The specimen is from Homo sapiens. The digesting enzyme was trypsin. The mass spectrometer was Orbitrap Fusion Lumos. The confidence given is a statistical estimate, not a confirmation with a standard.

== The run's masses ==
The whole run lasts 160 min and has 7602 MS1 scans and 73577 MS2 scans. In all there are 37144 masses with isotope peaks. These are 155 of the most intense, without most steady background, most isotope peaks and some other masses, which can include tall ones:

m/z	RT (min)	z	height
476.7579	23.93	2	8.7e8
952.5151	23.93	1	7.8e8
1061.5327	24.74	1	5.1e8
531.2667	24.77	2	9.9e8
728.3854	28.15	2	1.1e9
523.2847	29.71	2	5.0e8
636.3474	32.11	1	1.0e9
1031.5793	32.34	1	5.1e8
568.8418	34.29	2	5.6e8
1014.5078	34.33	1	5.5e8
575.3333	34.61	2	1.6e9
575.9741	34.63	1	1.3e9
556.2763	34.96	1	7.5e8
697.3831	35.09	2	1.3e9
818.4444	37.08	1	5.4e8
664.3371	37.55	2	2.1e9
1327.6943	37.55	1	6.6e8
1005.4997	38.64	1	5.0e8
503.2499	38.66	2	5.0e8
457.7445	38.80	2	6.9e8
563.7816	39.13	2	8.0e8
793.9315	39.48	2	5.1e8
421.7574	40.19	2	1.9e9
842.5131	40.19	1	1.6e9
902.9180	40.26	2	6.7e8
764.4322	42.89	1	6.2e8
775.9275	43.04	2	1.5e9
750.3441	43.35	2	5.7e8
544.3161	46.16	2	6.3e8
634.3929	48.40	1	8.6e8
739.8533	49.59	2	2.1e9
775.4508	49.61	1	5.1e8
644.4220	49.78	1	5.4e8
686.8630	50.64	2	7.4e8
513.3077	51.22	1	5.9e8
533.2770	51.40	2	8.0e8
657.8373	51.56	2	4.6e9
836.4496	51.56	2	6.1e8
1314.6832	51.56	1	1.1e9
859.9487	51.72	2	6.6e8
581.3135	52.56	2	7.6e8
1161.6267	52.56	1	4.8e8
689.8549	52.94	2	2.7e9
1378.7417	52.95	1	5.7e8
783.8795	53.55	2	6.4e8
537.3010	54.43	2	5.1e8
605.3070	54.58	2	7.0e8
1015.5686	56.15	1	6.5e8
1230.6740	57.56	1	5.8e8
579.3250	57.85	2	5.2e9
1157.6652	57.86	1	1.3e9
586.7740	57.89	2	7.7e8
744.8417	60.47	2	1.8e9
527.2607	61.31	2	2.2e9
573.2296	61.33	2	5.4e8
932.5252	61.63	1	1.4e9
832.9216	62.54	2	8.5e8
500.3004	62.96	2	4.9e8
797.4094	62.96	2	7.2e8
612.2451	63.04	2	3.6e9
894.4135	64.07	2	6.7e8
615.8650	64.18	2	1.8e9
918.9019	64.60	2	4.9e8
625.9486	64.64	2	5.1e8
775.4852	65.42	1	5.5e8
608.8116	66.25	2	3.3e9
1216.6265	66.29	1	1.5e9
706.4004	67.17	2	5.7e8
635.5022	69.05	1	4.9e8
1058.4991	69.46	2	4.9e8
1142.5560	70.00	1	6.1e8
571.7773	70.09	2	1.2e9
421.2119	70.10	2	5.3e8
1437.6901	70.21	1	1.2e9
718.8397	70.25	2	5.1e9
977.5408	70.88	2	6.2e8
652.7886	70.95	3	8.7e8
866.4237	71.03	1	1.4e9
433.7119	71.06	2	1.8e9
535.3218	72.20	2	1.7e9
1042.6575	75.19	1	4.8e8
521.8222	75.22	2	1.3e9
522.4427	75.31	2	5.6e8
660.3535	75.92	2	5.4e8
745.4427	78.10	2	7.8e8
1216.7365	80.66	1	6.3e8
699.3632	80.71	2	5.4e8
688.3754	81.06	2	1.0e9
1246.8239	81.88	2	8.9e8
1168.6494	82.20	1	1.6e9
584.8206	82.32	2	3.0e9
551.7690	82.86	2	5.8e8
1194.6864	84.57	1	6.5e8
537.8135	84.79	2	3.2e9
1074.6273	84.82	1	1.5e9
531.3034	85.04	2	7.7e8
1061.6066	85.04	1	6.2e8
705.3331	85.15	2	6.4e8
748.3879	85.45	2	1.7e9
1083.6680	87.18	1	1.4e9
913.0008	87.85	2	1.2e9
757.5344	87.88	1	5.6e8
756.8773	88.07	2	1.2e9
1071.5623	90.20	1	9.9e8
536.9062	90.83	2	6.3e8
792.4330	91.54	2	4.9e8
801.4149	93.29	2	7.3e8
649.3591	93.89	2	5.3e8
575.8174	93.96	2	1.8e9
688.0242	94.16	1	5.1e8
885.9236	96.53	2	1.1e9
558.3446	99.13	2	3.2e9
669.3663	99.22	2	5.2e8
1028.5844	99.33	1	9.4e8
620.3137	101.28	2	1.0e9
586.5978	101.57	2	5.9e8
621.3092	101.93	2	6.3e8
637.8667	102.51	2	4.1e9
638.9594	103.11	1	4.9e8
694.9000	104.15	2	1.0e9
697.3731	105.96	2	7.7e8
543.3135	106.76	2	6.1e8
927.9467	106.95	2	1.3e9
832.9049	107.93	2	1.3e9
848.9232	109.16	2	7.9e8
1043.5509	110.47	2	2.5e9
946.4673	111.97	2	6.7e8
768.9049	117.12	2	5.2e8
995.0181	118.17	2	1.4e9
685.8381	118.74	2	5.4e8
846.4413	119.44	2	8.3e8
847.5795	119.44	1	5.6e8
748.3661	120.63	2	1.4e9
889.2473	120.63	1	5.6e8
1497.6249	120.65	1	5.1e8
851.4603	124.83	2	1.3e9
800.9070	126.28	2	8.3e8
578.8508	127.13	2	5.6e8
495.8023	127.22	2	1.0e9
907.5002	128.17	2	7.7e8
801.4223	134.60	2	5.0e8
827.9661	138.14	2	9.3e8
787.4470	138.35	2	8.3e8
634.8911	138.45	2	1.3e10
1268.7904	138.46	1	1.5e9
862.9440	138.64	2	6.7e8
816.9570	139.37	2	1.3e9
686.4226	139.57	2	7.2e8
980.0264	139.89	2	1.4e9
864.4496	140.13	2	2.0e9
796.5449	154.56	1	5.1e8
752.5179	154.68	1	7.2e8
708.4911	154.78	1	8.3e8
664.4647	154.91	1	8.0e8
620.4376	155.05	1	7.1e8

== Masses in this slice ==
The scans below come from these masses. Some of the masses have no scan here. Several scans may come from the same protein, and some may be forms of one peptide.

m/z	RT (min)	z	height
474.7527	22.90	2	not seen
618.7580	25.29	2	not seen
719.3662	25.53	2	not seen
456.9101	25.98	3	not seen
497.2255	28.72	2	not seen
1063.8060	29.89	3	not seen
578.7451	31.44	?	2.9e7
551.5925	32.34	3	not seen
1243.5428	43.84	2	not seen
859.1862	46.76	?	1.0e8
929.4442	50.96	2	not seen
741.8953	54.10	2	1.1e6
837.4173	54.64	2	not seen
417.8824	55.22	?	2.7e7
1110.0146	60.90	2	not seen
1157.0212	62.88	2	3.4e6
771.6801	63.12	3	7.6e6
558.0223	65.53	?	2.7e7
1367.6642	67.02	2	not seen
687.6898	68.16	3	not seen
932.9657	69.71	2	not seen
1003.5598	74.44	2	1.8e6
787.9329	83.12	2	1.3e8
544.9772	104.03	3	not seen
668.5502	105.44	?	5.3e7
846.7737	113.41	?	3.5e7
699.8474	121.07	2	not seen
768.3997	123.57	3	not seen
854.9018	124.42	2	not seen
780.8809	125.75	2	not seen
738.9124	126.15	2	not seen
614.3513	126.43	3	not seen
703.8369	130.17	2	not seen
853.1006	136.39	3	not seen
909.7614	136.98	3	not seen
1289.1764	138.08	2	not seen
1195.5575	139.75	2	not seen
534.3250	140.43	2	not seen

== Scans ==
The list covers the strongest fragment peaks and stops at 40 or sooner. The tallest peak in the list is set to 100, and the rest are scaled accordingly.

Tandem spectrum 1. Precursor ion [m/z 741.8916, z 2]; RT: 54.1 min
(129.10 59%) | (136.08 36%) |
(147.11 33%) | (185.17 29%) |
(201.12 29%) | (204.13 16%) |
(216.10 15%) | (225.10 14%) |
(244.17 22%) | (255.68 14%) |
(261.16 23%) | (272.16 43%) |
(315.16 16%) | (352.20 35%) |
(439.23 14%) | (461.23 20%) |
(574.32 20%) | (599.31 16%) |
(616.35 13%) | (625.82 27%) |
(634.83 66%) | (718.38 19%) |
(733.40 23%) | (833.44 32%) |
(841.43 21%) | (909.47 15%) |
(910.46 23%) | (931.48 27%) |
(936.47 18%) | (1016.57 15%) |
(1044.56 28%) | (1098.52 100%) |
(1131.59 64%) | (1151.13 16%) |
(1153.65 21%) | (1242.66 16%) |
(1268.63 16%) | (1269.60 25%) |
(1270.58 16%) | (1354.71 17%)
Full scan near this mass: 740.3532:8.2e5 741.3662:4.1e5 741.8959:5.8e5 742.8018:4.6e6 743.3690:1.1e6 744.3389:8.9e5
Candidates, best first:
- TLHSIDLEIQEGK | confident, 99%
From: ATP-binding cassette sub-family C member 5 (ABCC5, O15440)
Annotation:
| m/z | ion |
|---|---|
| 129.10 | y1-H2O |
| 147.11 | y1 |
| 204.13 | y2 |
| 315.16 | y3-H2O |
| 352.20 | b3 |
| 439.23 | b4 |
| 461.23 | y4 |
| 574.32 | y5 |
| 625.82 | y11-H2O(2+) |
| 634.83 | y11(2+) |
| 909.47 | b8 |
| 931.48 | y8 |
| 1044.56 | y9 |
| 1131.59 | y10 |
| 1268.63 | y11 |

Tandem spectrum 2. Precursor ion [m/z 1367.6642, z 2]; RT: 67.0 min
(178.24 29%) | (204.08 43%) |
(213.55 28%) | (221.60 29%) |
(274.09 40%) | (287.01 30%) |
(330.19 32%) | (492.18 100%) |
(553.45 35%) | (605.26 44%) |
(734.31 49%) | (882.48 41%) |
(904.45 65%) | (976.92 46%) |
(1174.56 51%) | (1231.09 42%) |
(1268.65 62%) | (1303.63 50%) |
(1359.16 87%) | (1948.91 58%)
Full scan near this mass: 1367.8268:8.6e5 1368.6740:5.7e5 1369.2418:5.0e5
Candidates, best first:
- [Gln->pyro-Glu]-QHDQLEAQKLEYHQVIQQMEQK | fairly confident, 90%
From: Nucleobindin-2 (NUCB2, P80303)
Annotation:
| m/z | ion |
|---|---|
| 492.18 | b4 |
| 605.26 | b5 |
| 734.31 | b6 |
| 904.45 | y7 |
| 1268.65 | y10 |
| 1303.63 | b11 |
| 1359.16 | parent-NH3(2+) |

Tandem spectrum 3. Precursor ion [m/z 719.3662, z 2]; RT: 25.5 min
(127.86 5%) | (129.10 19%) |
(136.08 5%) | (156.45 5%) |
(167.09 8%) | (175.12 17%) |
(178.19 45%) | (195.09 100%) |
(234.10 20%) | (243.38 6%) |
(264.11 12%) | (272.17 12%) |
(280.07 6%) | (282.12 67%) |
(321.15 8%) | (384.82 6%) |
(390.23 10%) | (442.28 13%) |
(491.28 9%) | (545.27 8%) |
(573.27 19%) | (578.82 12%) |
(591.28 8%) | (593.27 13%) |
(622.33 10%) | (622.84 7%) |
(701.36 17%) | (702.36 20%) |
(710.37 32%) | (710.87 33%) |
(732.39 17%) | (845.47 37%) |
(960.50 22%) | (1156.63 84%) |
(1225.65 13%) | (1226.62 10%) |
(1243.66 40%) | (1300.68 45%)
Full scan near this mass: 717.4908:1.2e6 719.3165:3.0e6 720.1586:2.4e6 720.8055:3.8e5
Candidates, best first:
- HGSPVDIC[Carbamidomethyl]TAKPR | confident, 99%
From: Antithrombin-III (SERPINC1, P01008)
Annotation:
| m/z | ion |
|---|---|
| 167.09 | a2 |
| 175.12 | y1 |
| 195.09 | b2 |
| 264.11 | b3-H2O |
| 272.17 | y2 |
| 282.12 | b3 |
| 578.82 | y10(2+) |
| 593.27 | b6 |
| 622.33 | y11(2+) |
| 710.37 | parent-H2O(2+) |
| 710.87 | parent-NH3(2+) |
| 732.39 | y6 |
| 845.47 | y7 |
| 960.50 | y8 |
| 1156.63 | y10 |
| 1225.65 | y11-H2O |
| 1226.62 | y11-NH3 |
| 1243.66 | y11 |
| 1300.68 | y12 |

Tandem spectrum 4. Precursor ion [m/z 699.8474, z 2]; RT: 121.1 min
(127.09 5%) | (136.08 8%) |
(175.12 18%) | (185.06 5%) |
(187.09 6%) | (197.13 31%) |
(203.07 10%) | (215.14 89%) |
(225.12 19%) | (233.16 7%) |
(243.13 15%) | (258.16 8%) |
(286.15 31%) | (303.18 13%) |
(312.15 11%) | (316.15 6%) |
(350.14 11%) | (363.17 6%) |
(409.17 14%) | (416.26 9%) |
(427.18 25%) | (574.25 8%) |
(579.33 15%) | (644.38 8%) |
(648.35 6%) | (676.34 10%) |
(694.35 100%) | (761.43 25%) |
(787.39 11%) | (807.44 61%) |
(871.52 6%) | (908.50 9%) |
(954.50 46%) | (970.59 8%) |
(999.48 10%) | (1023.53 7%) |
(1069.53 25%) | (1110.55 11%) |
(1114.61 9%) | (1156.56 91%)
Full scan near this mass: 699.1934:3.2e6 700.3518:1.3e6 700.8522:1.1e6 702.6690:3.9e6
Candidates, best first:
- ELSDFIS[Formyl]YLQR | fairly confident, 90%
From: Protein disulfide-isomerase A3 (PDIA3, P30101)
Annotation:
| m/z | ion |
|---|---|
| 136.08 | immonium Y |
| 175.12 | y1 |
| 185.06 | SD-H2O internal |
| 203.07 | SD internal |
| 215.14 | a2 |
| 225.12 | b2-H2O |
| 243.13 | b2 |
| 286.15 | y2-NH3 |
| 303.18 | y2 |
| 312.15 | b3-H2O |
| 316.15 | LSD internal |
| 350.14 | SDF internal |
| 416.26 | y3 |
| 427.18 | b4-H2O |
| 574.25 | b5-H2O |
| 579.33 | y4 |
| 676.34 | y5-H2O |
| 694.35 | y5 |
| 807.44 | y6 |
| 954.50 | y7 |
| 1069.53 | y8 |
| 1156.56 | y9 |

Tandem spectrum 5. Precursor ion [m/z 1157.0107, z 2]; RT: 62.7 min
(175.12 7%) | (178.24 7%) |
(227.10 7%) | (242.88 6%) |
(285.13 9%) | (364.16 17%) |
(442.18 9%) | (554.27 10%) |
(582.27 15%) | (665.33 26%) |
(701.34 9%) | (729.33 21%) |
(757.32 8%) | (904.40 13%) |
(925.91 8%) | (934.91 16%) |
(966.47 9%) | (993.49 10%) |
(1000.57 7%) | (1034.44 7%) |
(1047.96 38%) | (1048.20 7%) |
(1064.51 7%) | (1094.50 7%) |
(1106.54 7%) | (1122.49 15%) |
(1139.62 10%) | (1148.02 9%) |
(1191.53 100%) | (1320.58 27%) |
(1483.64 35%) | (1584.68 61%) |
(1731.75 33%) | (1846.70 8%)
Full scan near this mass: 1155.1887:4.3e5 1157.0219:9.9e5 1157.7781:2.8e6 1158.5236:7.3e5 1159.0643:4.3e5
Candidates, best first:
- AFPEHFTYEPNEADAAQGYR | confident, 99%
From: Glycogen [starch] synthase, muscle (GYS1, P13807)
Annotation:
| m/z | ion |
|---|---|
| 175.12 | y1 |
| 227.10 | PE internal |
| 285.13 | HF internal |
| 364.16 | PEH internal |
| 554.27 | a5 |
| 582.27 | b5 |
| 665.33 | y6 |
| 701.34 | a6 |
| 729.33 | b6 |
| 925.91 | y16-H2O(2+) |
| 934.91 | y16(2+) |
| 1047.96 | y18(2+) |
| 1122.49 | b9 |
| 1191.53 | y11 |
| 1320.58 | y12 |
| 1483.64 | y13 |
| 1584.68 | y14 |
| 1731.75 | y15 |

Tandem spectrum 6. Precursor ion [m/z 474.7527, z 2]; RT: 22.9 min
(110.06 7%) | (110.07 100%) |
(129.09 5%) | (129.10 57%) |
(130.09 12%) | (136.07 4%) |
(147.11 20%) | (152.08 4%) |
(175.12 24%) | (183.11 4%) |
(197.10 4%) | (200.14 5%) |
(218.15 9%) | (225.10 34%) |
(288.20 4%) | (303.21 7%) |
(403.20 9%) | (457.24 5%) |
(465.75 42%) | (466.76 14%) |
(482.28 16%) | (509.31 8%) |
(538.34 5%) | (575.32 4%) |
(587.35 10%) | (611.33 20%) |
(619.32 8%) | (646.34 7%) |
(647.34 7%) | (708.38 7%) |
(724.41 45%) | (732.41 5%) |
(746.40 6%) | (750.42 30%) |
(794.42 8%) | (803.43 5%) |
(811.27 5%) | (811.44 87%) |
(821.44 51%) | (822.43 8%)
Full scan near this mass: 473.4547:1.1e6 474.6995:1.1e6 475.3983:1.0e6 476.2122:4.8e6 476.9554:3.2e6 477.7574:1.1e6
Candidates, best first:
- HSLEGHLR | confident, 99%
From: Cationic amino acid transporter 2 (SLC7A2, P52569)
Annotation:
| m/z | ion |
|---|---|
| 110.07 | immonium H |
| 175.12 | y1 |
| 197.10 | a2 |
| 225.10 | b2 |
| 288.20 | y2 |
| 465.75 | parent-H2O(2+) |
| 482.28 | y4 |
| 611.33 | y5 |
| 724.41 | y6 |
| 811.44 | y7 |

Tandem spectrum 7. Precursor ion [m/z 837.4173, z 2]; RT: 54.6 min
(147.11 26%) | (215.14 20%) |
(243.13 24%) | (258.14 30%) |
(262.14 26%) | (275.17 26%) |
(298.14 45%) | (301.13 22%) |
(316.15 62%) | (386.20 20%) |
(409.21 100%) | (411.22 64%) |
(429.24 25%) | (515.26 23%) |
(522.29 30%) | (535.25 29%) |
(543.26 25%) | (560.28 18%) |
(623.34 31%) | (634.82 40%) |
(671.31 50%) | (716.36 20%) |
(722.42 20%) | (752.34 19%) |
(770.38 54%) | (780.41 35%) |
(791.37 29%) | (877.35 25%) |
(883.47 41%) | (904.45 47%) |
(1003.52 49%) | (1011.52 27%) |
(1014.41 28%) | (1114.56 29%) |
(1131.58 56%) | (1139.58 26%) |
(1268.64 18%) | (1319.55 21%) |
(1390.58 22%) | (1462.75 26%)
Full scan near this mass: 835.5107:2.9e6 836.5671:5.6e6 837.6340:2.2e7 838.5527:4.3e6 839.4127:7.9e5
Compared with scan 2, this peptide measures about 1060.49 Da lighter. Recurring here: that scan's y7 and y10. Moved by the same mass: that scan's b11 to 243.13 (b2 here).
Candidates, best first:
- LEYHQVIQQMEQK | confident, 99%
From: Nucleobindin-2 (NUCB2, P80303)
Annotation:
| m/z | ion |
|---|---|
| 147.11 | y1 |
| 215.14 | a2 |
| 243.13 | b2 |
| 258.14 | y2-NH3 |
| 275.17 | y2 |
| 301.13 | YH internal |
| 386.20 | y3-H2O |
| 515.26 | a4 |
| 535.25 | y4 |
| 543.26 | b4 |
| 634.82 | y10(2+) |
| 671.31 | b5 |
| 716.36 | y11(2+) |
| 770.38 | b6 |
| 791.37 | y6 |
| 883.47 | b7 |
| 904.45 | y7 |
| 1003.52 | y8 |
| 1011.52 | b8 |
| 1114.56 | y9-NH3 |
| 1131.58 | y9 |
| 1139.58 | b9 |
| 1268.64 | y10 |
Looks chimeric with: VALAGTFHYYSC[Carbamidomethyl]ER (2+, m/z 837.39): y6 877.35, y7 1014.41, y10 1319.55, y11 1390.58

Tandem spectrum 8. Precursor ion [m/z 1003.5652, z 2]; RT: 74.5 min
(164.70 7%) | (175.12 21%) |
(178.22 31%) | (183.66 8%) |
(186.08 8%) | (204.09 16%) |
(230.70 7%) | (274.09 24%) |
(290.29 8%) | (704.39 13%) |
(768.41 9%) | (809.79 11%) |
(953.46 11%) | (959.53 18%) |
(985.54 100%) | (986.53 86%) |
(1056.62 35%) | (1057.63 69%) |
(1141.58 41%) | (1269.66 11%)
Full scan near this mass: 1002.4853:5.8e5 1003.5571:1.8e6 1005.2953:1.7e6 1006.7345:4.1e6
Candidates, best first:
- VPLSVQLKPEVSPTQDIR | tentative, 60%
From: RanBP-type and C3HC4-type zinc finger-containing protein 1 (RBCK1, Q9BYM8), if the peptide is right
Annotation:
| m/z | ion |
|---|---|
| 175.12 | y1 |
| 1141.58 | y10 |
| 1269.66 | y11 |

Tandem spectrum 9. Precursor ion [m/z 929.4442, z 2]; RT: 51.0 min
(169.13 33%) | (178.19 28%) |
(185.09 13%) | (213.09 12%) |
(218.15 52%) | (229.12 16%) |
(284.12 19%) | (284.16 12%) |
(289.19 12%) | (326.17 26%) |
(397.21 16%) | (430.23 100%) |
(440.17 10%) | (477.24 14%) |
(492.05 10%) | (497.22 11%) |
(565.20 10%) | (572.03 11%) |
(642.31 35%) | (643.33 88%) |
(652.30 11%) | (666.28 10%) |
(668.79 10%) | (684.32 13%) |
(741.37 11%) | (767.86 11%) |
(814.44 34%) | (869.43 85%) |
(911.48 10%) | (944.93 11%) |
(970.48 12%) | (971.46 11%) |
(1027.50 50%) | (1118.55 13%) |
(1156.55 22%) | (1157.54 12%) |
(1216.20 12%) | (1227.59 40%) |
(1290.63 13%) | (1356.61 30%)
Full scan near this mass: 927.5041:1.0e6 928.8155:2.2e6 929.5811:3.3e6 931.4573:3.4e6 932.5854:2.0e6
Candidates, best first:
- FASPVEAEGTPEPGAEAAK | confident, 99%
From: Membrane-associated phosphatidylinositol transfer protein 1 (PITPNM1, O00562)
Annotation:
| m/z | ion |
|---|---|
| 185.09 | SP internal |
| 218.15 | y2 |
| 229.12 | VE internal |
| 284.12 | EPG internal |
| 284.16 | SPV internal |
| 289.19 | y3 |
| 326.17 | PVE internal |
| 397.21 | PVEA internal |
| 643.33 | y7 |
| 767.86 | y16-H2O(2+) |
| 869.43 | y9 |
| 970.48 | y10 |
| 971.46 | b10-H2O |
| 1027.50 | y11 |
| 1156.55 | y12 |
| 1227.59 | y13 |
| 1356.61 | y14 |

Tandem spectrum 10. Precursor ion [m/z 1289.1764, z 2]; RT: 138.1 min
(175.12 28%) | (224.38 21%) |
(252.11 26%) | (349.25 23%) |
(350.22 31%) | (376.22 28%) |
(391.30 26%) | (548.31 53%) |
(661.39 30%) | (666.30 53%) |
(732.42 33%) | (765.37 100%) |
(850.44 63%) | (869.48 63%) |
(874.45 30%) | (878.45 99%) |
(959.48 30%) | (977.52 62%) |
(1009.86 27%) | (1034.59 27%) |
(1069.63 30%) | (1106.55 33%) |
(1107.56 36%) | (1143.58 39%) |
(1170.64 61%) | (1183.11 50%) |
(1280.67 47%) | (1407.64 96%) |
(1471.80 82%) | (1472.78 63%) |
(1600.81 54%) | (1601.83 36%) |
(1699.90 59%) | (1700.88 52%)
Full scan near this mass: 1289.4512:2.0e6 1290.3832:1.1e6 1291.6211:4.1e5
Candidates, best first:
- VIHD[Dehydrated]NFGIVEGLMTTVHAITATQK | fairly confident, 85%
From: Glyceraldehyde-3-phosphate dehydrogenase (GAPDH, P04406)
Annotation:
| m/z | ion |
|---|---|
| 350.22 | b3 |
| 376.22 | y3 |
| 548.31 | y5 |
| 661.39 | y6 |
| 732.42 | y7 |
| 765.37 | b7 |
| 850.44 | y16(2+) |
| 869.48 | y8 |
| 878.45 | b8 |
| 977.52 | b9 |
| 1106.55 | b10 |
| 1107.56 | b10+i |
| 1143.58 | b22-NH3(2+) |
| 1170.64 | y11 |
| 1183.11 | y22(2+) |
| 1280.67 | parent-NH3(2+) |
| 1471.80 | y14 |
| 1600.81 | y15 |
| 1699.90 | y16 |

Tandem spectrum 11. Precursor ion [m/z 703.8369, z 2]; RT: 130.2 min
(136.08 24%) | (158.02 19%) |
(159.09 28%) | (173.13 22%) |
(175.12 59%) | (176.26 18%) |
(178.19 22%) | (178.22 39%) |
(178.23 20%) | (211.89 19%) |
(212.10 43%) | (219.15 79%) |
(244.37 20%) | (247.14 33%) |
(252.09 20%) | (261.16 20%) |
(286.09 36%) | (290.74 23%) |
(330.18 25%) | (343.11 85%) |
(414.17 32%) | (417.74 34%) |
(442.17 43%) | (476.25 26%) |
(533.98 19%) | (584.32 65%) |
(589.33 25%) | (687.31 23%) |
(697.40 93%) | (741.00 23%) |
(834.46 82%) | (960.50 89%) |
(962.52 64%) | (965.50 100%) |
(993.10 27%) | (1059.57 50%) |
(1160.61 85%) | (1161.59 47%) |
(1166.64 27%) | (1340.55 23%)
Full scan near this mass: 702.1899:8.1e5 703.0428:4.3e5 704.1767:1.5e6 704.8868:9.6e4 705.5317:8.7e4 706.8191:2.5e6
Candidates, best first:
- C[Pyro-carbamidomethyl]AAGVMHLFYVR | leaning, 70%
From: Sphingosine kinase 1 (SPHK1, Q9NYA1), if the peptide is right
Annotation:
| m/z | ion |
|---|---|
| 136.08 | immonium Y |
| 175.12 | y1 |
| 286.09 | b3 |
| 343.11 | b4 |
| 417.74 | y6(2+) |
| 442.17 | b5 |
| 584.32 | y4 |
| 697.40 | y5 |
| 834.46 | y6 |
| 965.50 | y7 |

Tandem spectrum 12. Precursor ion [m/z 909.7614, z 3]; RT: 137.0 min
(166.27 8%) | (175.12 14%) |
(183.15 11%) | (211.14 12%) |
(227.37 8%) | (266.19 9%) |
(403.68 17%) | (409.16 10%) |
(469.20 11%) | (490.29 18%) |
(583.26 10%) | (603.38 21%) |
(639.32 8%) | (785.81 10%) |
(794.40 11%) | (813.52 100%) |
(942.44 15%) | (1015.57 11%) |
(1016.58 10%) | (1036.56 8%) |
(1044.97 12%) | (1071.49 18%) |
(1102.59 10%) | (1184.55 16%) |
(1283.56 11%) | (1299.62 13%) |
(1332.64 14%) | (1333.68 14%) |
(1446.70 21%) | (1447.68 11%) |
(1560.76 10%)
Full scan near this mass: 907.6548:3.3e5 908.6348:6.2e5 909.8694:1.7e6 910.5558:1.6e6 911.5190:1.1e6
Candidates, best first:
- [Gln->pyro-Glu]-QSFPPVC[Carbamidomethyl]THNMLDDSSDPILTTIR | fairly confident, 90%
From: Glycogen [starch] synthase, muscle (GYS1, P13807)
Annotation:
| m/z | ion |
|---|---|
| 175.12 | y1 |
| 183.15 | PI-CO internal |
| 211.14 | PI internal |
| 490.29 | y4 |
| 603.38 | y5 |
| 639.32 | b6 |
| 813.52 | y7 |
| 1015.57 | y9 |
| 1044.97 | y18(2+) |
| 1102.59 | y10 |
| 1299.62 | y23-H2O(2+) |
| 1332.64 | y12 |

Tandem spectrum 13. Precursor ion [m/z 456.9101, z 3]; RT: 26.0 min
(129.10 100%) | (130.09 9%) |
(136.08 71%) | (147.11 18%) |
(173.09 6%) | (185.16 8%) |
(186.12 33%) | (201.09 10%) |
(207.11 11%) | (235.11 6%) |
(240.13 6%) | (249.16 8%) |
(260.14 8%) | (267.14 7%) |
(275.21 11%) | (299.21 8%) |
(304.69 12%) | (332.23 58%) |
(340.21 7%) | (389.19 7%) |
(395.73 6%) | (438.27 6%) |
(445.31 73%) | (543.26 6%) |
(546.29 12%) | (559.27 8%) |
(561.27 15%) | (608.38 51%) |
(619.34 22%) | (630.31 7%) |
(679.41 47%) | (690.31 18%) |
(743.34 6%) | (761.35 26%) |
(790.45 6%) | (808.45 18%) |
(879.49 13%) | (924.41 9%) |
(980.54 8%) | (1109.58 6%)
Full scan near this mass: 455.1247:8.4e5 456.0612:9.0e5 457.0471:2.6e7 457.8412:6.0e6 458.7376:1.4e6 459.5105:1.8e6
Candidates, best first:
- MKETAEAYLGKK | confident, 99%
From: Endoplasmic reticulum chaperone BiP (HSPA5, P11021)
Annotation:
| m/z | ion |
|---|---|
| 129.10 | y1-H2O |
| 130.09 | y1-NH3 |
| 136.08 | immonium Y |
| 147.11 | y1 |
| 173.09 | TA internal |
| 186.12 | GK internal |
| 201.09 | AE internal |
| 207.11 | AY-CO internal |
| 235.11 | AY internal |
| 260.14 | b2 |
| 275.21 | y2 |
| 299.21 | LGK internal |
| 304.69 | y5(2+) |
| 332.23 | y3 |
| 340.21 | y6(2+) |
| 389.19 | b3 |
| 395.73 | y7-H2O(2+) |
| 445.31 | y4 |
| 543.26 | b5-H2O |
| 546.29 | y10-H2O(2+) |
| 561.27 | b5 |
| 608.38 | y5 |
| 619.34 | y11(2+) |
| 679.41 | y6 |
| 690.31 | b6 |
| 743.34 | b7-H2O |
| 761.35 | b7 |
| 790.45 | y7-H2O |
| 808.45 | y7 |
| 879.49 | y8 |
| 924.41 | b8 |
| 980.54 | y9 |
| 1109.58 | y10 |

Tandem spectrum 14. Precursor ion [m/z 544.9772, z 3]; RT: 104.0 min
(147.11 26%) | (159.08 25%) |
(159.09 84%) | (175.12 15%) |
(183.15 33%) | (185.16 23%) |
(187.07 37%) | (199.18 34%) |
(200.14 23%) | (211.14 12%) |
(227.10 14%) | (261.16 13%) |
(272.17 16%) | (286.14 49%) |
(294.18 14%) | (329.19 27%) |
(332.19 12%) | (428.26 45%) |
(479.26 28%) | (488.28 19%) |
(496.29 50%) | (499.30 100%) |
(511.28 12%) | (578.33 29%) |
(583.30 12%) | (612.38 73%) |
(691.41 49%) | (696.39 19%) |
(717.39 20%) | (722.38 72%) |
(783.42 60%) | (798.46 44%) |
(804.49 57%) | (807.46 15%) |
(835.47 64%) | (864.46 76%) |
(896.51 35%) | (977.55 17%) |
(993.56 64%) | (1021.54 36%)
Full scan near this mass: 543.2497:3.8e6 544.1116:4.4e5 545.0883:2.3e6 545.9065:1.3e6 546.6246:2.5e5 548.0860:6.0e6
Candidates, best first:
- RIPEPELWLAVGPR | confident, 99%
From: L-fucose kinase (FCSK, Q8N0W3)
Annotation:
| m/z | ion |
|---|---|
| 159.09 | immonium W |
| 175.12 | y1 |
| 183.15 | IP-CO internal |
| 211.14 | IP internal |
| 227.10 | PE internal |
| 272.17 | y2 |
| 329.19 | y3 |
| 428.26 | y4 |
| 479.26 | b4-NH3 |
| 496.29 | b4 |
| 499.30 | y5 |
| 511.28 | b8(2+) |
| 612.38 | y6 |
| 722.38 | b6 |
| 798.46 | y7 |
| 835.47 | b7 |
| 993.56 | a8 |
| 1021.54 | b8 |
Looks chimeric with: DAVLLVFANK (2+, m/z 545.32): y1 147.11, b2 187.07, y2 261.16, b3 286.14, y3 332.19, y5 578.33, y6 691.41, y7 804.49

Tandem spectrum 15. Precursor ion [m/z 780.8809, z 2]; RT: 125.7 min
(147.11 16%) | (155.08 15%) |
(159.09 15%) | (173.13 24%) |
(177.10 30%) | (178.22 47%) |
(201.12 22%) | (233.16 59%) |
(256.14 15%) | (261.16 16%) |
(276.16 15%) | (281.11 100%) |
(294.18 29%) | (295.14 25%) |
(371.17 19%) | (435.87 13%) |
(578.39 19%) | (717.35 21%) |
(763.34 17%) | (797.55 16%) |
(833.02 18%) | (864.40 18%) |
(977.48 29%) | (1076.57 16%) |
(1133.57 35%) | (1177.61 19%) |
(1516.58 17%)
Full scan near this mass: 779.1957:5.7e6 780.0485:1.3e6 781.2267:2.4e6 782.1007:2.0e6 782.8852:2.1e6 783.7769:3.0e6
Candidates, best first:
- FISDKDASIVGFFD | fairly confident, 90%
From: Protein disulfide-isomerase A3 (PDIA3, P30101)
Annotation:
| m/z | ion |
|---|---|
| 233.16 | a2 |
| 261.16 | b2 |
| 281.11 | y2 |
| 864.40 | b8 |
| 977.48 | b9 |
| 1076.57 | b10 |
| 1133.57 | b11 |

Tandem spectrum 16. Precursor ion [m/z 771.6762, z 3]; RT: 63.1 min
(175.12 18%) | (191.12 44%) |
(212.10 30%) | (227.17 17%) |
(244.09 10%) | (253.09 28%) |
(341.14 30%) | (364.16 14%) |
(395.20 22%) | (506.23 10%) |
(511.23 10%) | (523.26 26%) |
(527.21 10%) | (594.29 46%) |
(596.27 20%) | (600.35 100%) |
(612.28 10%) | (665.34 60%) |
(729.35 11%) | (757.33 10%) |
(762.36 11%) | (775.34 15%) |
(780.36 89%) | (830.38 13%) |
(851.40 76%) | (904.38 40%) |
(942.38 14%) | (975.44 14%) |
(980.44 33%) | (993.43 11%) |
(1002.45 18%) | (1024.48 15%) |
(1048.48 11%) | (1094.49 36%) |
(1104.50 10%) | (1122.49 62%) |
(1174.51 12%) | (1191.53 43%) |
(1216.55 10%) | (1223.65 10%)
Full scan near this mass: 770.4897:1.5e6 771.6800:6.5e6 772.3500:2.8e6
The same neutral mass as scan 5, in a different charge state and at about the same time. Recurring here: that scan's b9, y1, y6 and y11.
Candidates, best first:
- AFPEHFTYEPNEADAAQGYR | confident, 99%
From: Glycogen [starch] synthase, muscle (GYS1, P13807)
Annotation:
| m/z | ion |
|---|---|
| 175.12 | y1 |
| 191.12 | a2 |
| 212.10 | PN internal |
| 244.09 | NE internal |
| 341.14 | EPN internal |
| 364.16 | PEH internal |
| 395.20 | y3 |
| 506.23 | y4-NH3 |
| 511.23 | FPEH internal |
| 523.26 | y4 |
| 527.21 | PNEAD internal |
| 594.29 | y5 |
| 596.27 | y11(2+) |
| 612.28 | PEHFT internal |
| 665.34 | y6 |
| 775.34 | PEHFTY internal |
| 780.36 | y7 |
| 830.38 | b7 |
| 851.40 | y8 |
| 975.44 | b8-H2O |
| 980.44 | y9 |
| 1094.49 | y10 |
| 1122.49 | b9 |
| 1174.51 | y11-NH3 |
| 1191.53 | y11 |

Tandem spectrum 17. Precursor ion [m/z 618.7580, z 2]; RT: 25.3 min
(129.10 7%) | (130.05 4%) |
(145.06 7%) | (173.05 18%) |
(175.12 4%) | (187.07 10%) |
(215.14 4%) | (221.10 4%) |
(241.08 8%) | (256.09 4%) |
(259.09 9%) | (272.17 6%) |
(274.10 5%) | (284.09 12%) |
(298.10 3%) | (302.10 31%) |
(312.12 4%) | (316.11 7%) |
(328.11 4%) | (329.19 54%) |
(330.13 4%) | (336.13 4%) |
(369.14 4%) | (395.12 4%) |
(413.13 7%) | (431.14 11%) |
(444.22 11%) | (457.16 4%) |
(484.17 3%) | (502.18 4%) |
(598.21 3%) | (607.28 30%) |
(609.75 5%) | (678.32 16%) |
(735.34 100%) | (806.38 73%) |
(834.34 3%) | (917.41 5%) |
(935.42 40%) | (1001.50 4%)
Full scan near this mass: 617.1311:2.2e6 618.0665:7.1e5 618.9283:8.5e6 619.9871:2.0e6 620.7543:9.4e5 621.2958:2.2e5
Candidates, best first:
- DGEEAGAYDGPR | confident, 99%
From: Protein disulfide-isomerase A3 (PDIA3, P30101)
Annotation:
| m/z | ion |
|---|---|
| 145.06 | a2 |
| 173.05 | b2 |
| 175.12 | y1 |
| 187.07 | GE internal |
| 241.08 | EE-H2O internal |
| 259.09 | EE internal |
| 272.17 | y2 |
| 274.10 | a3 |
| 284.09 | b3-H2O |
| 298.10 | GEE-H2O internal |
| 302.10 | b3 |
| 312.12 | EEA-H2O internal |
| 316.11 | GEE internal |
| 329.19 | y3 |
| 330.13 | EEA internal |
| 413.13 | b4-H2O |
| 431.14 | b4 |
| 444.22 | y4 |
| 484.17 | b5-H2O |
| 502.18 | b5 |
| 607.28 | y5 |
| 609.75 | parent-H2O(2+) |
| 678.32 | y6 |
| 735.34 | y7 |
| 806.38 | y8 |
| 917.41 | y9-H2O |
| 935.42 | y9 |

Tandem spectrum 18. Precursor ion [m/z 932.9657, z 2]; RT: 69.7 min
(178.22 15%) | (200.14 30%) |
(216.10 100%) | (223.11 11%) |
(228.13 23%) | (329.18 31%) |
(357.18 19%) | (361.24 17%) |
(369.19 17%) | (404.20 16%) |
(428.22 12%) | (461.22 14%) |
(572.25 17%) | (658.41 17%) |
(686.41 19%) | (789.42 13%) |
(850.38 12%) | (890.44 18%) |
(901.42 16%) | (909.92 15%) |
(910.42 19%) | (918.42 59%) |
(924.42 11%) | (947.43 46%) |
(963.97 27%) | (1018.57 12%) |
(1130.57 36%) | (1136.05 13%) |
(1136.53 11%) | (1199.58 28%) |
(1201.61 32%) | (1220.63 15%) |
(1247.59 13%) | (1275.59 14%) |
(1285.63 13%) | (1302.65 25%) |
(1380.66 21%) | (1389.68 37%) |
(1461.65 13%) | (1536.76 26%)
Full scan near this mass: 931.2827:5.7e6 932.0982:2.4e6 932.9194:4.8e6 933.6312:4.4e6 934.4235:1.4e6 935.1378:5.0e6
Candidates, best first:
- SQIFSTAS[Formyl]DNQPTVTIK | tentative, 60%
- SQIFSTASDNQPT[Formyl]VTIK | doubtful, 25%
Positional isomers that this scan does not fully resolve.
From: Endoplasmic reticulum chaperone BiP (HSPA5, P11021)
Annotation under the best match:
| m/z | ion |
|---|---|
| 216.10 | b2 |
| 329.18 | b3 |
| 361.24 | y3 |
| 658.41 | y6 |
| 1130.57 | y10 |
| 1201.61 | y11 |
| 1285.63 | y12-NH3 |
| 1302.65 | y12 |
| 1389.68 | y13 |
| 1536.76 | y14 |

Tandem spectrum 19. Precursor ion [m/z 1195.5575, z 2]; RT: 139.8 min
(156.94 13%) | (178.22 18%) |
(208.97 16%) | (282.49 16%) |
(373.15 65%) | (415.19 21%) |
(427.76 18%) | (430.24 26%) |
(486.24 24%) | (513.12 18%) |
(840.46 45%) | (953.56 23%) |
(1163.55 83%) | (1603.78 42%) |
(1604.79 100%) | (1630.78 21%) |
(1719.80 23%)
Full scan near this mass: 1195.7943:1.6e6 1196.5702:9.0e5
Candidates, best first:
- AWDLWDPETLPAEYC[Carbamidomethyl]LPSAR | fairly confident, 90%
From: L-fucose kinase (FCSK, Q8N0W3)
Annotation:
| m/z | ion |
|---|---|
| 373.15 | b3 |
| 415.19 | WDL internal |
| 430.24 | y4 |
| 486.24 | b4 |
| 1163.55 | y10 |
| 1603.78 | y14 |

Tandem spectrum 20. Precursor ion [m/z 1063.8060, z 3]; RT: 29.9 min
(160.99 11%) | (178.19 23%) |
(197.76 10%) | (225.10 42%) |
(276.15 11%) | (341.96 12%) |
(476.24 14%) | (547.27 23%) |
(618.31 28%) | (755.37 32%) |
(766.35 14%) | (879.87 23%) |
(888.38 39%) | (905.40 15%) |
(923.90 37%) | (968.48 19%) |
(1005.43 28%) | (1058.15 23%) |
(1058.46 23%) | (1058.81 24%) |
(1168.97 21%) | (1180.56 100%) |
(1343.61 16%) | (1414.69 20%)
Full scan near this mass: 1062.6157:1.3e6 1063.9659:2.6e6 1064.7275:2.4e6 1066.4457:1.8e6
Candidates, best first:
- HSLEGHLRDENNEEDAYPDNVHAAAEEK | fairly confident, 90%
From: Cationic amino acid transporter 2 (SLC7A2, P52569)
Annotation:
| m/z | ion |
|---|---|
| 225.10 | b2 |
| 276.15 | y2 |
| 476.24 | y4 |
| 547.27 | y5 |
| 618.31 | y6 |
| 755.37 | y7 |
| 766.35 | b13(2+) |
| 879.87 | b15-NH3(2+) |
| 888.38 | b15(2+) |
| 923.90 | b16(2+) |
| 968.48 | y9 |
| 1005.43 | b17(2+) |
| 1058.15 | parent-NH3(3+) |
| 1180.56 | y11 |
| 1343.61 | y12 |

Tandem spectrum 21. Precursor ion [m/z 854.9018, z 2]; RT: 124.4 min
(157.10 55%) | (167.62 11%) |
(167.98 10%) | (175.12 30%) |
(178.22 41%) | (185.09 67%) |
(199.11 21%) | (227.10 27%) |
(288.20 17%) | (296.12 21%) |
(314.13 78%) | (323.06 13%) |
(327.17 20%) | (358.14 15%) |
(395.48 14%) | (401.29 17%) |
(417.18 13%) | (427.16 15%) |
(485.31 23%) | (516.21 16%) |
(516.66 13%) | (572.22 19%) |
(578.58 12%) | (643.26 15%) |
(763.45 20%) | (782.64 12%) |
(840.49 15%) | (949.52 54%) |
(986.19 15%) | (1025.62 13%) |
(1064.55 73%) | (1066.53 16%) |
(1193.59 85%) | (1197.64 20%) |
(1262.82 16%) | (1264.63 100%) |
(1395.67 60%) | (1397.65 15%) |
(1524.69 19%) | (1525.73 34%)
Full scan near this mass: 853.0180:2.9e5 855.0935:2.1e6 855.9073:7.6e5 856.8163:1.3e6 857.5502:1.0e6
Candidates, best first:
- SPEMAEDWNTFLLR | confident, 99%
From: Transmembrane protein 248 (TMEM248, Q9NWD8)
Annotation:
| m/z | ion |
|---|---|
| 157.10 | a2 |
| 175.12 | y1 |
| 185.09 | b2 |
| 199.11 | PE-CO internal |
| 227.10 | PE internal |
| 288.20 | y2 |
| 296.12 | b3-H2O |
| 314.13 | b3 |
| 358.14 | PEM internal |
| 401.29 | y3 |
| 427.16 | b4-H2O |
| 516.21 | b5 |
| 763.45 | y6 |
| 949.52 | y7 |
| 1064.55 | y8 |
| 1193.59 | y9 |
| 1264.63 | y10 |
| 1395.67 | y11 |
| 1524.69 | y12 |

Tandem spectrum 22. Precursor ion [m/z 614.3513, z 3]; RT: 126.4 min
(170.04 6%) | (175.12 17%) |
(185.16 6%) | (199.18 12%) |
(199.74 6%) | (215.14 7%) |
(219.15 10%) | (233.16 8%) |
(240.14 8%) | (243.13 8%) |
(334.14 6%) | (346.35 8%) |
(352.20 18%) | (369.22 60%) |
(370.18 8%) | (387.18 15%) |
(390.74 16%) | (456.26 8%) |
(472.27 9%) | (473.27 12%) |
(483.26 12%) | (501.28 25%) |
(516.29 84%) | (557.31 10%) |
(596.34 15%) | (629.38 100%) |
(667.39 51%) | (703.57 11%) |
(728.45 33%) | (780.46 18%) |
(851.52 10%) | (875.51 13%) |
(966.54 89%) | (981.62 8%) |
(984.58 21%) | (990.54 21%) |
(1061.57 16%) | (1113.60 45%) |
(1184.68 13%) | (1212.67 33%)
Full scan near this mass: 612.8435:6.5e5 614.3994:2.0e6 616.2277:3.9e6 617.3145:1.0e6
Candidates, best first:
- SVRPGVAIADFVIFPPR | confident, 99%
From: Homogentisate 1,2-dioxygenase (HGD, Q93099)
Annotation:
| m/z | ion |
|---|---|
| 175.12 | y1 |
| 240.14 | b5-H2O(2+) |
| 334.14 | ADF internal |
| 352.20 | y3-NH3 |
| 369.22 | y3 |
| 390.74 | b8(2+) |
| 516.29 | y4 |
| 557.31 | b11(2+) |
| 596.34 | b6 |
| 629.38 | y5 |
| 667.39 | b7 |
| 728.45 | y6 |
| 780.46 | b8 |
| 851.52 | b9 |
| 875.51 | y7 |
| 966.54 | b10 |
| 990.54 | y8 |
| 1061.57 | y9 |
| 1113.60 | b11 |
| 1184.68 | a12 |
| 1212.67 | b12 |

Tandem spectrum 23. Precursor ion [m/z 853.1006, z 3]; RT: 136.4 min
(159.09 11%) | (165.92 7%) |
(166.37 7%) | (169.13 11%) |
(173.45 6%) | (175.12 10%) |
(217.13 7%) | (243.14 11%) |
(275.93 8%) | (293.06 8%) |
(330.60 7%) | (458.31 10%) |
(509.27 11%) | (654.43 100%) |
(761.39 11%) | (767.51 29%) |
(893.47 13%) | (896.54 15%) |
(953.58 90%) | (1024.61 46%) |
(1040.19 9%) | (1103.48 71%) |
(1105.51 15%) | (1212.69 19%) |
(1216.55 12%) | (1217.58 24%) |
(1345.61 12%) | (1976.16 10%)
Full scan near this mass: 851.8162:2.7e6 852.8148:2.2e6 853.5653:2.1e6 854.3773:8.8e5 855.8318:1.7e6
Candidates, best first:
- TFSHELSD[Dehydrated]FGLESTAGEIPVVAIR | doubtful, 20%
- T[Dehydrated]FSHELSDFGLESTAGEIPVVAIR | doubtful, 10%
Positional isomers that this scan does not fully resolve.
From: Protein disulfide-isomerase A3 (PDIA3, P30101), if the peptide is right
Annotation under the best match:
| m/z | ion |
|---|---|
| 175.12 | y1 |
| 243.14 | EL internal |
| 458.31 | y4 |
| 654.43 | y6 |
| 767.51 | y7 |
| 953.58 | y9 |
| 1024.61 | y10 |
| 1103.48 | b10 |
| 1212.69 | y12 |
| 1216.55 | b11 |
| 1345.61 | b12 |

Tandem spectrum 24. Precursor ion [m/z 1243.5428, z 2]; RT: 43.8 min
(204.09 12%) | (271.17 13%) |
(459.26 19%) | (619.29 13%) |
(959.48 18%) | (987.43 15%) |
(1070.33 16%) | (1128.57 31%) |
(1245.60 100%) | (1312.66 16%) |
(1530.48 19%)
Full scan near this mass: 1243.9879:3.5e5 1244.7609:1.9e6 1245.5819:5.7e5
Candidates, best first:
- TC[Carbamidomethyl]SNVNWARRSEC[Carbamidomethyl]NMC[Carbamidomethyl]NTPK via the M+1 peak | tentative, 45%
From: Zinc finger Ran-binding domain-containing protein 2 (ZRANB2, O95218), if the peptide is right
Annotation:
| m/z | ion |
|---|---|
| 459.26 | y4 |
| 619.29 | y5 |
| 1245.60 | b10 |

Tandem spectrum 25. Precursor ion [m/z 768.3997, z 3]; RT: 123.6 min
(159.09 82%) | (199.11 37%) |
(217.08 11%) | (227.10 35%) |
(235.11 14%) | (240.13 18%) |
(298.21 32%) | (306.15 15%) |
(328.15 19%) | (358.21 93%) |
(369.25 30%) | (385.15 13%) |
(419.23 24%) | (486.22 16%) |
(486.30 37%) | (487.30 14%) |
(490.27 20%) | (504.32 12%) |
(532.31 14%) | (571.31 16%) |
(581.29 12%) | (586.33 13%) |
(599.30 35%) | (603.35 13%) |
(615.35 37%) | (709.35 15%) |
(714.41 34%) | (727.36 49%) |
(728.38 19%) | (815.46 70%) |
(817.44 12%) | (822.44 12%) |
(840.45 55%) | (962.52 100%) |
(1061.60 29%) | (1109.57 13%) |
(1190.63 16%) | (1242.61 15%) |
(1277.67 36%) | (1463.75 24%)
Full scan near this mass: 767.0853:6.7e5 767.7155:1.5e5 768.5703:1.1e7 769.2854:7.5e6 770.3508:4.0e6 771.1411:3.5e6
Candidates, best first:
- PETTGIQIWSEVFTVEKPGGK | confident, 99%
From: Atlastin-3 (ATL3, Q6DD88)
Annotation:
| m/z | ion |
|---|---|
| 159.09 | immonium W |
| 199.11 | a2 |
| 217.08 | SE internal |
| 227.10 | b2 |
| 328.15 | b3 |
| 358.21 | y4 |
| 486.22 | b5 |
| 486.30 | y5 |
| 571.31 | a6 |
| 581.29 | b6-H2O |
| 599.30 | b6 |
| 615.35 | y6 |
| 709.35 | b7-H2O |
| 714.41 | y7 |
| 727.36 | b7 |
| 815.46 | y8 |
| 822.44 | b8-H2O |
| 840.45 | b8 |
| 962.52 | y9 |
| 1061.60 | y10 |
| 1190.63 | y11 |
| 1242.61 | b11 |
| 1277.67 | y12 |
| 1463.75 | y13 |

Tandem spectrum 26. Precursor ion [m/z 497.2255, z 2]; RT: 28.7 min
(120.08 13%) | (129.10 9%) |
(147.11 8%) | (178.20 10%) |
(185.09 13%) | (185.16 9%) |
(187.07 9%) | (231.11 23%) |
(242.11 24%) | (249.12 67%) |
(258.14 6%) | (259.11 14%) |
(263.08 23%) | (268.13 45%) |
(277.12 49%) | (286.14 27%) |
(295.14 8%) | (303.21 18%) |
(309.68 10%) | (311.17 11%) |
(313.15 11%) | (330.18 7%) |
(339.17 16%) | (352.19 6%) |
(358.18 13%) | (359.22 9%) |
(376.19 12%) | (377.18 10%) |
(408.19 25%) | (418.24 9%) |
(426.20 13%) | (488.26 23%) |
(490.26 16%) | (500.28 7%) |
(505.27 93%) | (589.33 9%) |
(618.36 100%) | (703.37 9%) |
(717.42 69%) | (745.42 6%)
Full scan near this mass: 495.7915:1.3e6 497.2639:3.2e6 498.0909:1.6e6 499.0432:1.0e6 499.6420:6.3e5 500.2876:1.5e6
Candidates, best first:
- C[Pyro-carbamidomethyl]FGEQNKK | doubtful, 30%
From: Aminoacyl tRNA synthase complex-interacting multifunctional protein 2 (AIMP2, Q13155), if the peptide is right
Annotation:
| m/z | ion |
|---|---|
| 120.08 | immonium F |
| 129.10 | y1-H2O |
| 147.11 | y1 |
| 263.08 | a2 |
| 352.19 | y6(2+) |
| 500.28 | y4-NH3 |
| 703.37 | y6 |

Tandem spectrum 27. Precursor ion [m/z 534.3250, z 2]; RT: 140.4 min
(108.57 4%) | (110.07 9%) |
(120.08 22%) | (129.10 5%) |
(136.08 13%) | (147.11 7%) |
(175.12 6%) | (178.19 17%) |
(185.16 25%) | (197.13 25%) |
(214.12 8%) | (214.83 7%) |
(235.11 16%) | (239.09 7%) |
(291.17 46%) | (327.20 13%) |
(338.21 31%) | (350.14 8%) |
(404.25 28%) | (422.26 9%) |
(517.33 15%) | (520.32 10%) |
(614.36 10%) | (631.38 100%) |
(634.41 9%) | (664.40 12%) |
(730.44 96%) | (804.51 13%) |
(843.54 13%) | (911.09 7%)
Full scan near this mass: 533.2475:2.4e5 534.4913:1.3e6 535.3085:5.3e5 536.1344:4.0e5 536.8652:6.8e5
Candidates, best first:
- [Gln->pyro-Glu]-QIIVNLLGSK | confident, 99%
From: Synaptojanin-1 (SYNJ1, O43426)
Annotation:
| m/z | ion |
|---|---|
| 129.10 | y1-H2O |
| 147.11 | y1 |
| 197.13 | a2 |
| 214.12 | VN internal |
| 291.17 | y3 |
| 327.20 | IVN internal |
| 338.21 | b3 |
| 404.25 | y4 |
| 517.33 | y5 |
| 631.38 | y6 |
| 664.40 | b6 |
| 730.44 | y7 |
| 843.54 | y8 |

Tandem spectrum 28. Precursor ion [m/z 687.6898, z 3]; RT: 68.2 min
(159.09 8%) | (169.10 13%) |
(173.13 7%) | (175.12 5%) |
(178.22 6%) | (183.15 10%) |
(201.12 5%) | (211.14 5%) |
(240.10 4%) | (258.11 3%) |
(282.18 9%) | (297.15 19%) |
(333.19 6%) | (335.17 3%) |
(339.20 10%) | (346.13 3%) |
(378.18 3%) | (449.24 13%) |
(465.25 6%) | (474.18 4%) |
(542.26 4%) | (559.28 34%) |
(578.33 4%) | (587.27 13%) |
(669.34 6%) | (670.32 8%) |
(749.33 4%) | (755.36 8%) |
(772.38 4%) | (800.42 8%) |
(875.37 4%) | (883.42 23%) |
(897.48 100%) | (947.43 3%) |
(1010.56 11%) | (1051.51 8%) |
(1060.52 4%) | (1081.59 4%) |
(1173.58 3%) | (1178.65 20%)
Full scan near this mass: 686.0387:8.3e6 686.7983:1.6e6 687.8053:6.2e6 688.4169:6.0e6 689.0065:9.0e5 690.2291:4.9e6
Candidates, best first:
- [Gln->pyro-Glu]-QM[Oxidation]LEVILAIGNFMNKGQR | doubtful, 30%
- TGTRQGIETHLFRAETSR via the M+1 peak | doubtful, 5%
More than one peptide fits the precursor and some of the fragments.
From: Disheveled-associated activator of morphogenesis 2 (DAAM2, Q86T65), if the peptide is right
Annotation under the best match:
| m/z | ion |
|---|---|
| 175.12 | y1 |
| 897.48 | b8 |
| 1010.56 | b9 |
| 1051.51 | y9 |

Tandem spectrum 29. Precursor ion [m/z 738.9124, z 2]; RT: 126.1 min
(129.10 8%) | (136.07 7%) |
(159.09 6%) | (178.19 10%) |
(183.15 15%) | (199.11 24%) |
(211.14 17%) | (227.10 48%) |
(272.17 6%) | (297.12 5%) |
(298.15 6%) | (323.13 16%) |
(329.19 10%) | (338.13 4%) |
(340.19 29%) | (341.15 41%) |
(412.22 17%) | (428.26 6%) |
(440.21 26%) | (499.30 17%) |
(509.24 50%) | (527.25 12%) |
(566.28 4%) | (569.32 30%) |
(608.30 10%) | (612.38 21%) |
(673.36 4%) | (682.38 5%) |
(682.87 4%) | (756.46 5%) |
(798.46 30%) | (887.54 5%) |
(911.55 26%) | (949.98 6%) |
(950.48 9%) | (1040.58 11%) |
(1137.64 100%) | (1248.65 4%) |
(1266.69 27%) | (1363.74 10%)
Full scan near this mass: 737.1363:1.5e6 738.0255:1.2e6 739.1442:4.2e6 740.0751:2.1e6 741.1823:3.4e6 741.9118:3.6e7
Compared with scan 14, the neutral mass is about 156.10 Da lighter. Shared peaks include scan 14's y2, y3, y4, y5, y6 and y7. Moved by the same mass: that scan's b4 to 340.19 (b3 here), b6 to 566.28 (b5 here).
Candidates, best first:
- IPEPELWLAVGPR | confident, 99%
From: L-fucose kinase (FCSK, Q8N0W3)
Annotation:
| m/z | ion |
|---|---|
| 159.09 | immonium W |
| 183.15 | a2 |
| 199.11 | PE-CO internal |
| 211.14 | b2 |
| 227.10 | PE internal |
| 272.17 | y2 |
| 329.19 | y3 |
| 340.19 | b3 |
| 428.26 | y4 |
| 499.30 | y5 |
| 566.28 | b5 |
| 569.32 | y10(2+) |
| 612.38 | y6 |
| 673.36 | y12-H2O(2+) |
| 798.46 | y7 |
| 911.55 | y8 |
| 1040.58 | y9 |
| 1137.64 | y10 |
| 1266.69 | y11 |
| 1363.74 | y12 |

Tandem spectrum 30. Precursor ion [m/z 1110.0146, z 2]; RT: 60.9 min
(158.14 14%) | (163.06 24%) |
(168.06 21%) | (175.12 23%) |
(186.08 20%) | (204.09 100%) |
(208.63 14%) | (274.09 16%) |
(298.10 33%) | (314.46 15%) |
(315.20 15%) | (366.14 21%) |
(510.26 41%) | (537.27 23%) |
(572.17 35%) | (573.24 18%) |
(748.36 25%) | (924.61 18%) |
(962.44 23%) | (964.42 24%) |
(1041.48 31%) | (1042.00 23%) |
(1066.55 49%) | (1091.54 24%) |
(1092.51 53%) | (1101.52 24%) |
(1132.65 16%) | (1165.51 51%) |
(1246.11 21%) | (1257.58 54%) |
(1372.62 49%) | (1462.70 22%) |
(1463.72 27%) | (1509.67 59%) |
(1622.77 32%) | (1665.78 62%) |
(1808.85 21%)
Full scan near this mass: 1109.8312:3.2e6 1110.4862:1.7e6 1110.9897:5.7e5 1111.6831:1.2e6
Candidates, best first:
- HC[Carbamidomethyl]ISVIHDGQQTAFDFTSR | confident, 99%
From: LLGL scribble cell polarity complex component 2 (LLGL2, Q6P1M3)
Annotation:
| m/z | ion |
|---|---|
| 175.12 | y1 |
| 298.10 | b2 |
| 510.26 | y4 |
| 962.44 | b8 |
| 1041.48 | y18(2+) |
| 1101.52 | parent-NH3(2+) |
| 1257.58 | y11 |
| 1372.62 | y12 |
| 1509.67 | y13 |
| 1622.77 | y14 |
| 1808.85 | y16 |

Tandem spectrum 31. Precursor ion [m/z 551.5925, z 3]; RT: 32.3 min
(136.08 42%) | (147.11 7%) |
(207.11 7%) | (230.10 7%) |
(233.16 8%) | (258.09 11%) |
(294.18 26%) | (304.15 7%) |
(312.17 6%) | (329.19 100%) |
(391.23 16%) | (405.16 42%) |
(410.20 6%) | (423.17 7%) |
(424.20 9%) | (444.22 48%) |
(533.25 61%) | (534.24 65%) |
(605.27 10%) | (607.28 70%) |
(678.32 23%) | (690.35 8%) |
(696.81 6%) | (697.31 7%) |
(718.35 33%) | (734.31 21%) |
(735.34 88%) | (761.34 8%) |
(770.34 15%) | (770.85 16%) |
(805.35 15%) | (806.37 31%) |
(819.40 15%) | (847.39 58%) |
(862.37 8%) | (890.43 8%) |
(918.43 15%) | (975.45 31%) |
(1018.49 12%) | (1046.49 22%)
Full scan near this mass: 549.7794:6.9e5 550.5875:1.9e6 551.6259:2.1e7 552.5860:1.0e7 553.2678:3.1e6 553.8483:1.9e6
Compared with scan 17, this peptide measures about 416.25 Da heavier. Shared peaks include that scan's y3, y4, y5, y6, y7 and y8. Moved by the same mass: that scan's b3 to 718.35 (b6 here), b4 to 847.39 (b7 here), b5 to 918.43 (b8 here).
Candidates, best first:
- IFRDGEEAGAYDGPR | confident, 99%
From: Protein disulfide-isomerase A3 (PDIA3, P30101)
Annotation:
| m/z | ion |
|---|---|
| 136.08 | immonium Y |
| 233.16 | a2 |
| 304.15 | y5(2+) |
| 312.17 | y3-NH3 |
| 329.19 | y3 |
| 424.20 | b7(2+) |
| 444.22 | y4 |
| 607.28 | y5 |
| 678.32 | y6 |
| 690.35 | a6 |
| 696.81 | y13(2+) |
| 697.31 | y13(2+)+i |
| 718.35 | b6 |
| 735.34 | y7 |
| 761.34 | y14-H2O(2+) |
| 770.34 | y14(2+) |
| 770.85 | y14(2+)+i |
| 806.37 | y8 |
| 819.40 | a7 |
| 847.39 | b7 |
| 890.43 | a8 |
| 918.43 | b8 |
| 975.45 | b9 |
| 1018.49 | a10 |
| 1046.49 | b10 |

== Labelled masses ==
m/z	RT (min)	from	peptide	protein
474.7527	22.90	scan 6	HSLEGHLR	SLC7A2
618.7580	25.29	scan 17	DGEEAGAYDGPR	PDIA3
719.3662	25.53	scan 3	HGSPVDIC[Carbamidomethyl]TAKPR	SERPINC1
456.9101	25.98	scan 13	MKETAEAYLGKK	HSPA5
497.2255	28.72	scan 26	C[Pyro-carbamidomethyl]FGEQNKK (only a guess)	AIMP2, if the peptide is right
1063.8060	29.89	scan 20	HSLEGHLRDENNEEDAYPDNVHAAAEEK	SLC7A2
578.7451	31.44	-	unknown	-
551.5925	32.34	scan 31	IFRDGEEAGAYDGPR	PDIA3
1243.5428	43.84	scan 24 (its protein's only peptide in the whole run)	TC[Carbamidomethyl]SNVNWARRSEC[Carbamidomethyl]NMC[Carbamidomethyl]NTPK via the M+1 peak (only a guess)	ZRANB2, if the peptide is right (rests on one peptide)
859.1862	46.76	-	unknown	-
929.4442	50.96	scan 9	FASPVEAEGTPEPGAEAAK	PITPNM1
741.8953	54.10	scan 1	TLHSIDLEIQEGK	ABCC5
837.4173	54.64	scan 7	LEYHQVIQQMEQK	NUCB2
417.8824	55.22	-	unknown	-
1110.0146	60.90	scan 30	HC[Carbamidomethyl]ISVIHDGQQTAFDFTSR	LLGL2
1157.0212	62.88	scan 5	AFPEHFTYEPNEADAAQGYR	GYS1
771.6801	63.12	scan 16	AFPEHFTYEPNEADAAQGYR	GYS1
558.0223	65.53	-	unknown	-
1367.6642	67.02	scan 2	[Gln->pyro-Glu]-QHDQLEAQKLEYHQVIQQMEQK	NUCB2
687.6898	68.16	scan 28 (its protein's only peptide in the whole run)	[Gln->pyro-Glu]-QM[Oxidation]LEVILAIGNFMNKGQR (only a guess)	DAAM2, if the peptide is right (rests on one peptide)
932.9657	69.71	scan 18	SQIFSTAS[Formyl]DNQPTVTIK (site uncertain)	HSPA5
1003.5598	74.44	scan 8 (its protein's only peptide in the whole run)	VPLSVQLKPEVSPTQDIR (uncertain)	RBCK1, if the peptide is right (rests on one peptide)
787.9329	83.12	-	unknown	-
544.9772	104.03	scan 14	RIPEPELWLAVGPR	FCSK
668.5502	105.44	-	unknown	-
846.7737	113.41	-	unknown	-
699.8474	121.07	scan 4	ELSDFIS[Formyl]YLQR	PDIA3
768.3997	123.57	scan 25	PETTGIQIWSEVFTVEKPGGK	ATL3
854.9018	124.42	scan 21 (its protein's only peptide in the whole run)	SPEMAEDWNTFLLR	TMEM248 (rests on one peptide)
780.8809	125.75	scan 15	FISDKDASIVGFFD	PDIA3
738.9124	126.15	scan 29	IPEPELWLAVGPR	FCSK
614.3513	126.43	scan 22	SVRPGVAIADFVIFPPR	HGD
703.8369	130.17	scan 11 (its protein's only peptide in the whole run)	C[Pyro-carbamidomethyl]AAGVMHLFYVR (uncertain)	SPHK1, if the peptide is right (rests on one peptide)
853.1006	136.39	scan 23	TFSHELSD[Dehydrated]FGLESTAGEIPVVAIR (only a guess)	PDIA3, if the peptide is right
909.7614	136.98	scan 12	[Gln->pyro-Glu]-QSFPPVC[Carbamidomethyl]THNMLDDSSDPILTTIR	GYS1
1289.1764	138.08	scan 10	VIHD[Dehydrated]NFGIVEGLMTTVHAITATQK	GAPDH
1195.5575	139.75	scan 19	AWDLWDPETLPAEYC[Carbamidomethyl]LPSAR	FCSK
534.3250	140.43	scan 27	[Gln->pyro-Glu]-QIIVNLLGSK	SYNJ1

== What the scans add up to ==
- Scans 2 and 7: 2 peptides of Nucleobindin-2 (NUCB2, P80303). These scans cover residues 378-399 of its 420 residues.
- Scans 4, 15, 17 and 31: 4 peptides of Protein disulfide-isomerase A3 (PDIA3, P30101). These scans cover residues 105-119, 148-161 and 472-482 of its 505 residues. Scan 23 may belong here too.
- Scans 5, 12 and 16: 2 peptides of Glycogen [starch] synthase, muscle (GYS1, P13807). These scans cover residues 438-461 and 616-635 of its 737 residues.
- Scans 6 and 20: 2 peptides of Cationic amino acid transporter 2 (SLC7A2, P52569). These scans cover residues 605-632 of its 658 residues.
- Scans 13 and 18: 2 peptides of Endoplasmic reticulum chaperone BiP (HSPA5, P11021). These scans cover residues 153-164 and 448-464 of its 654 residues.
- Scans 14, 19 and 29: 3 peptides of L-fucose kinase (FCSK, Q8N0W3). These scans cover residues 470-489 and 754-767 of its 1084 residues.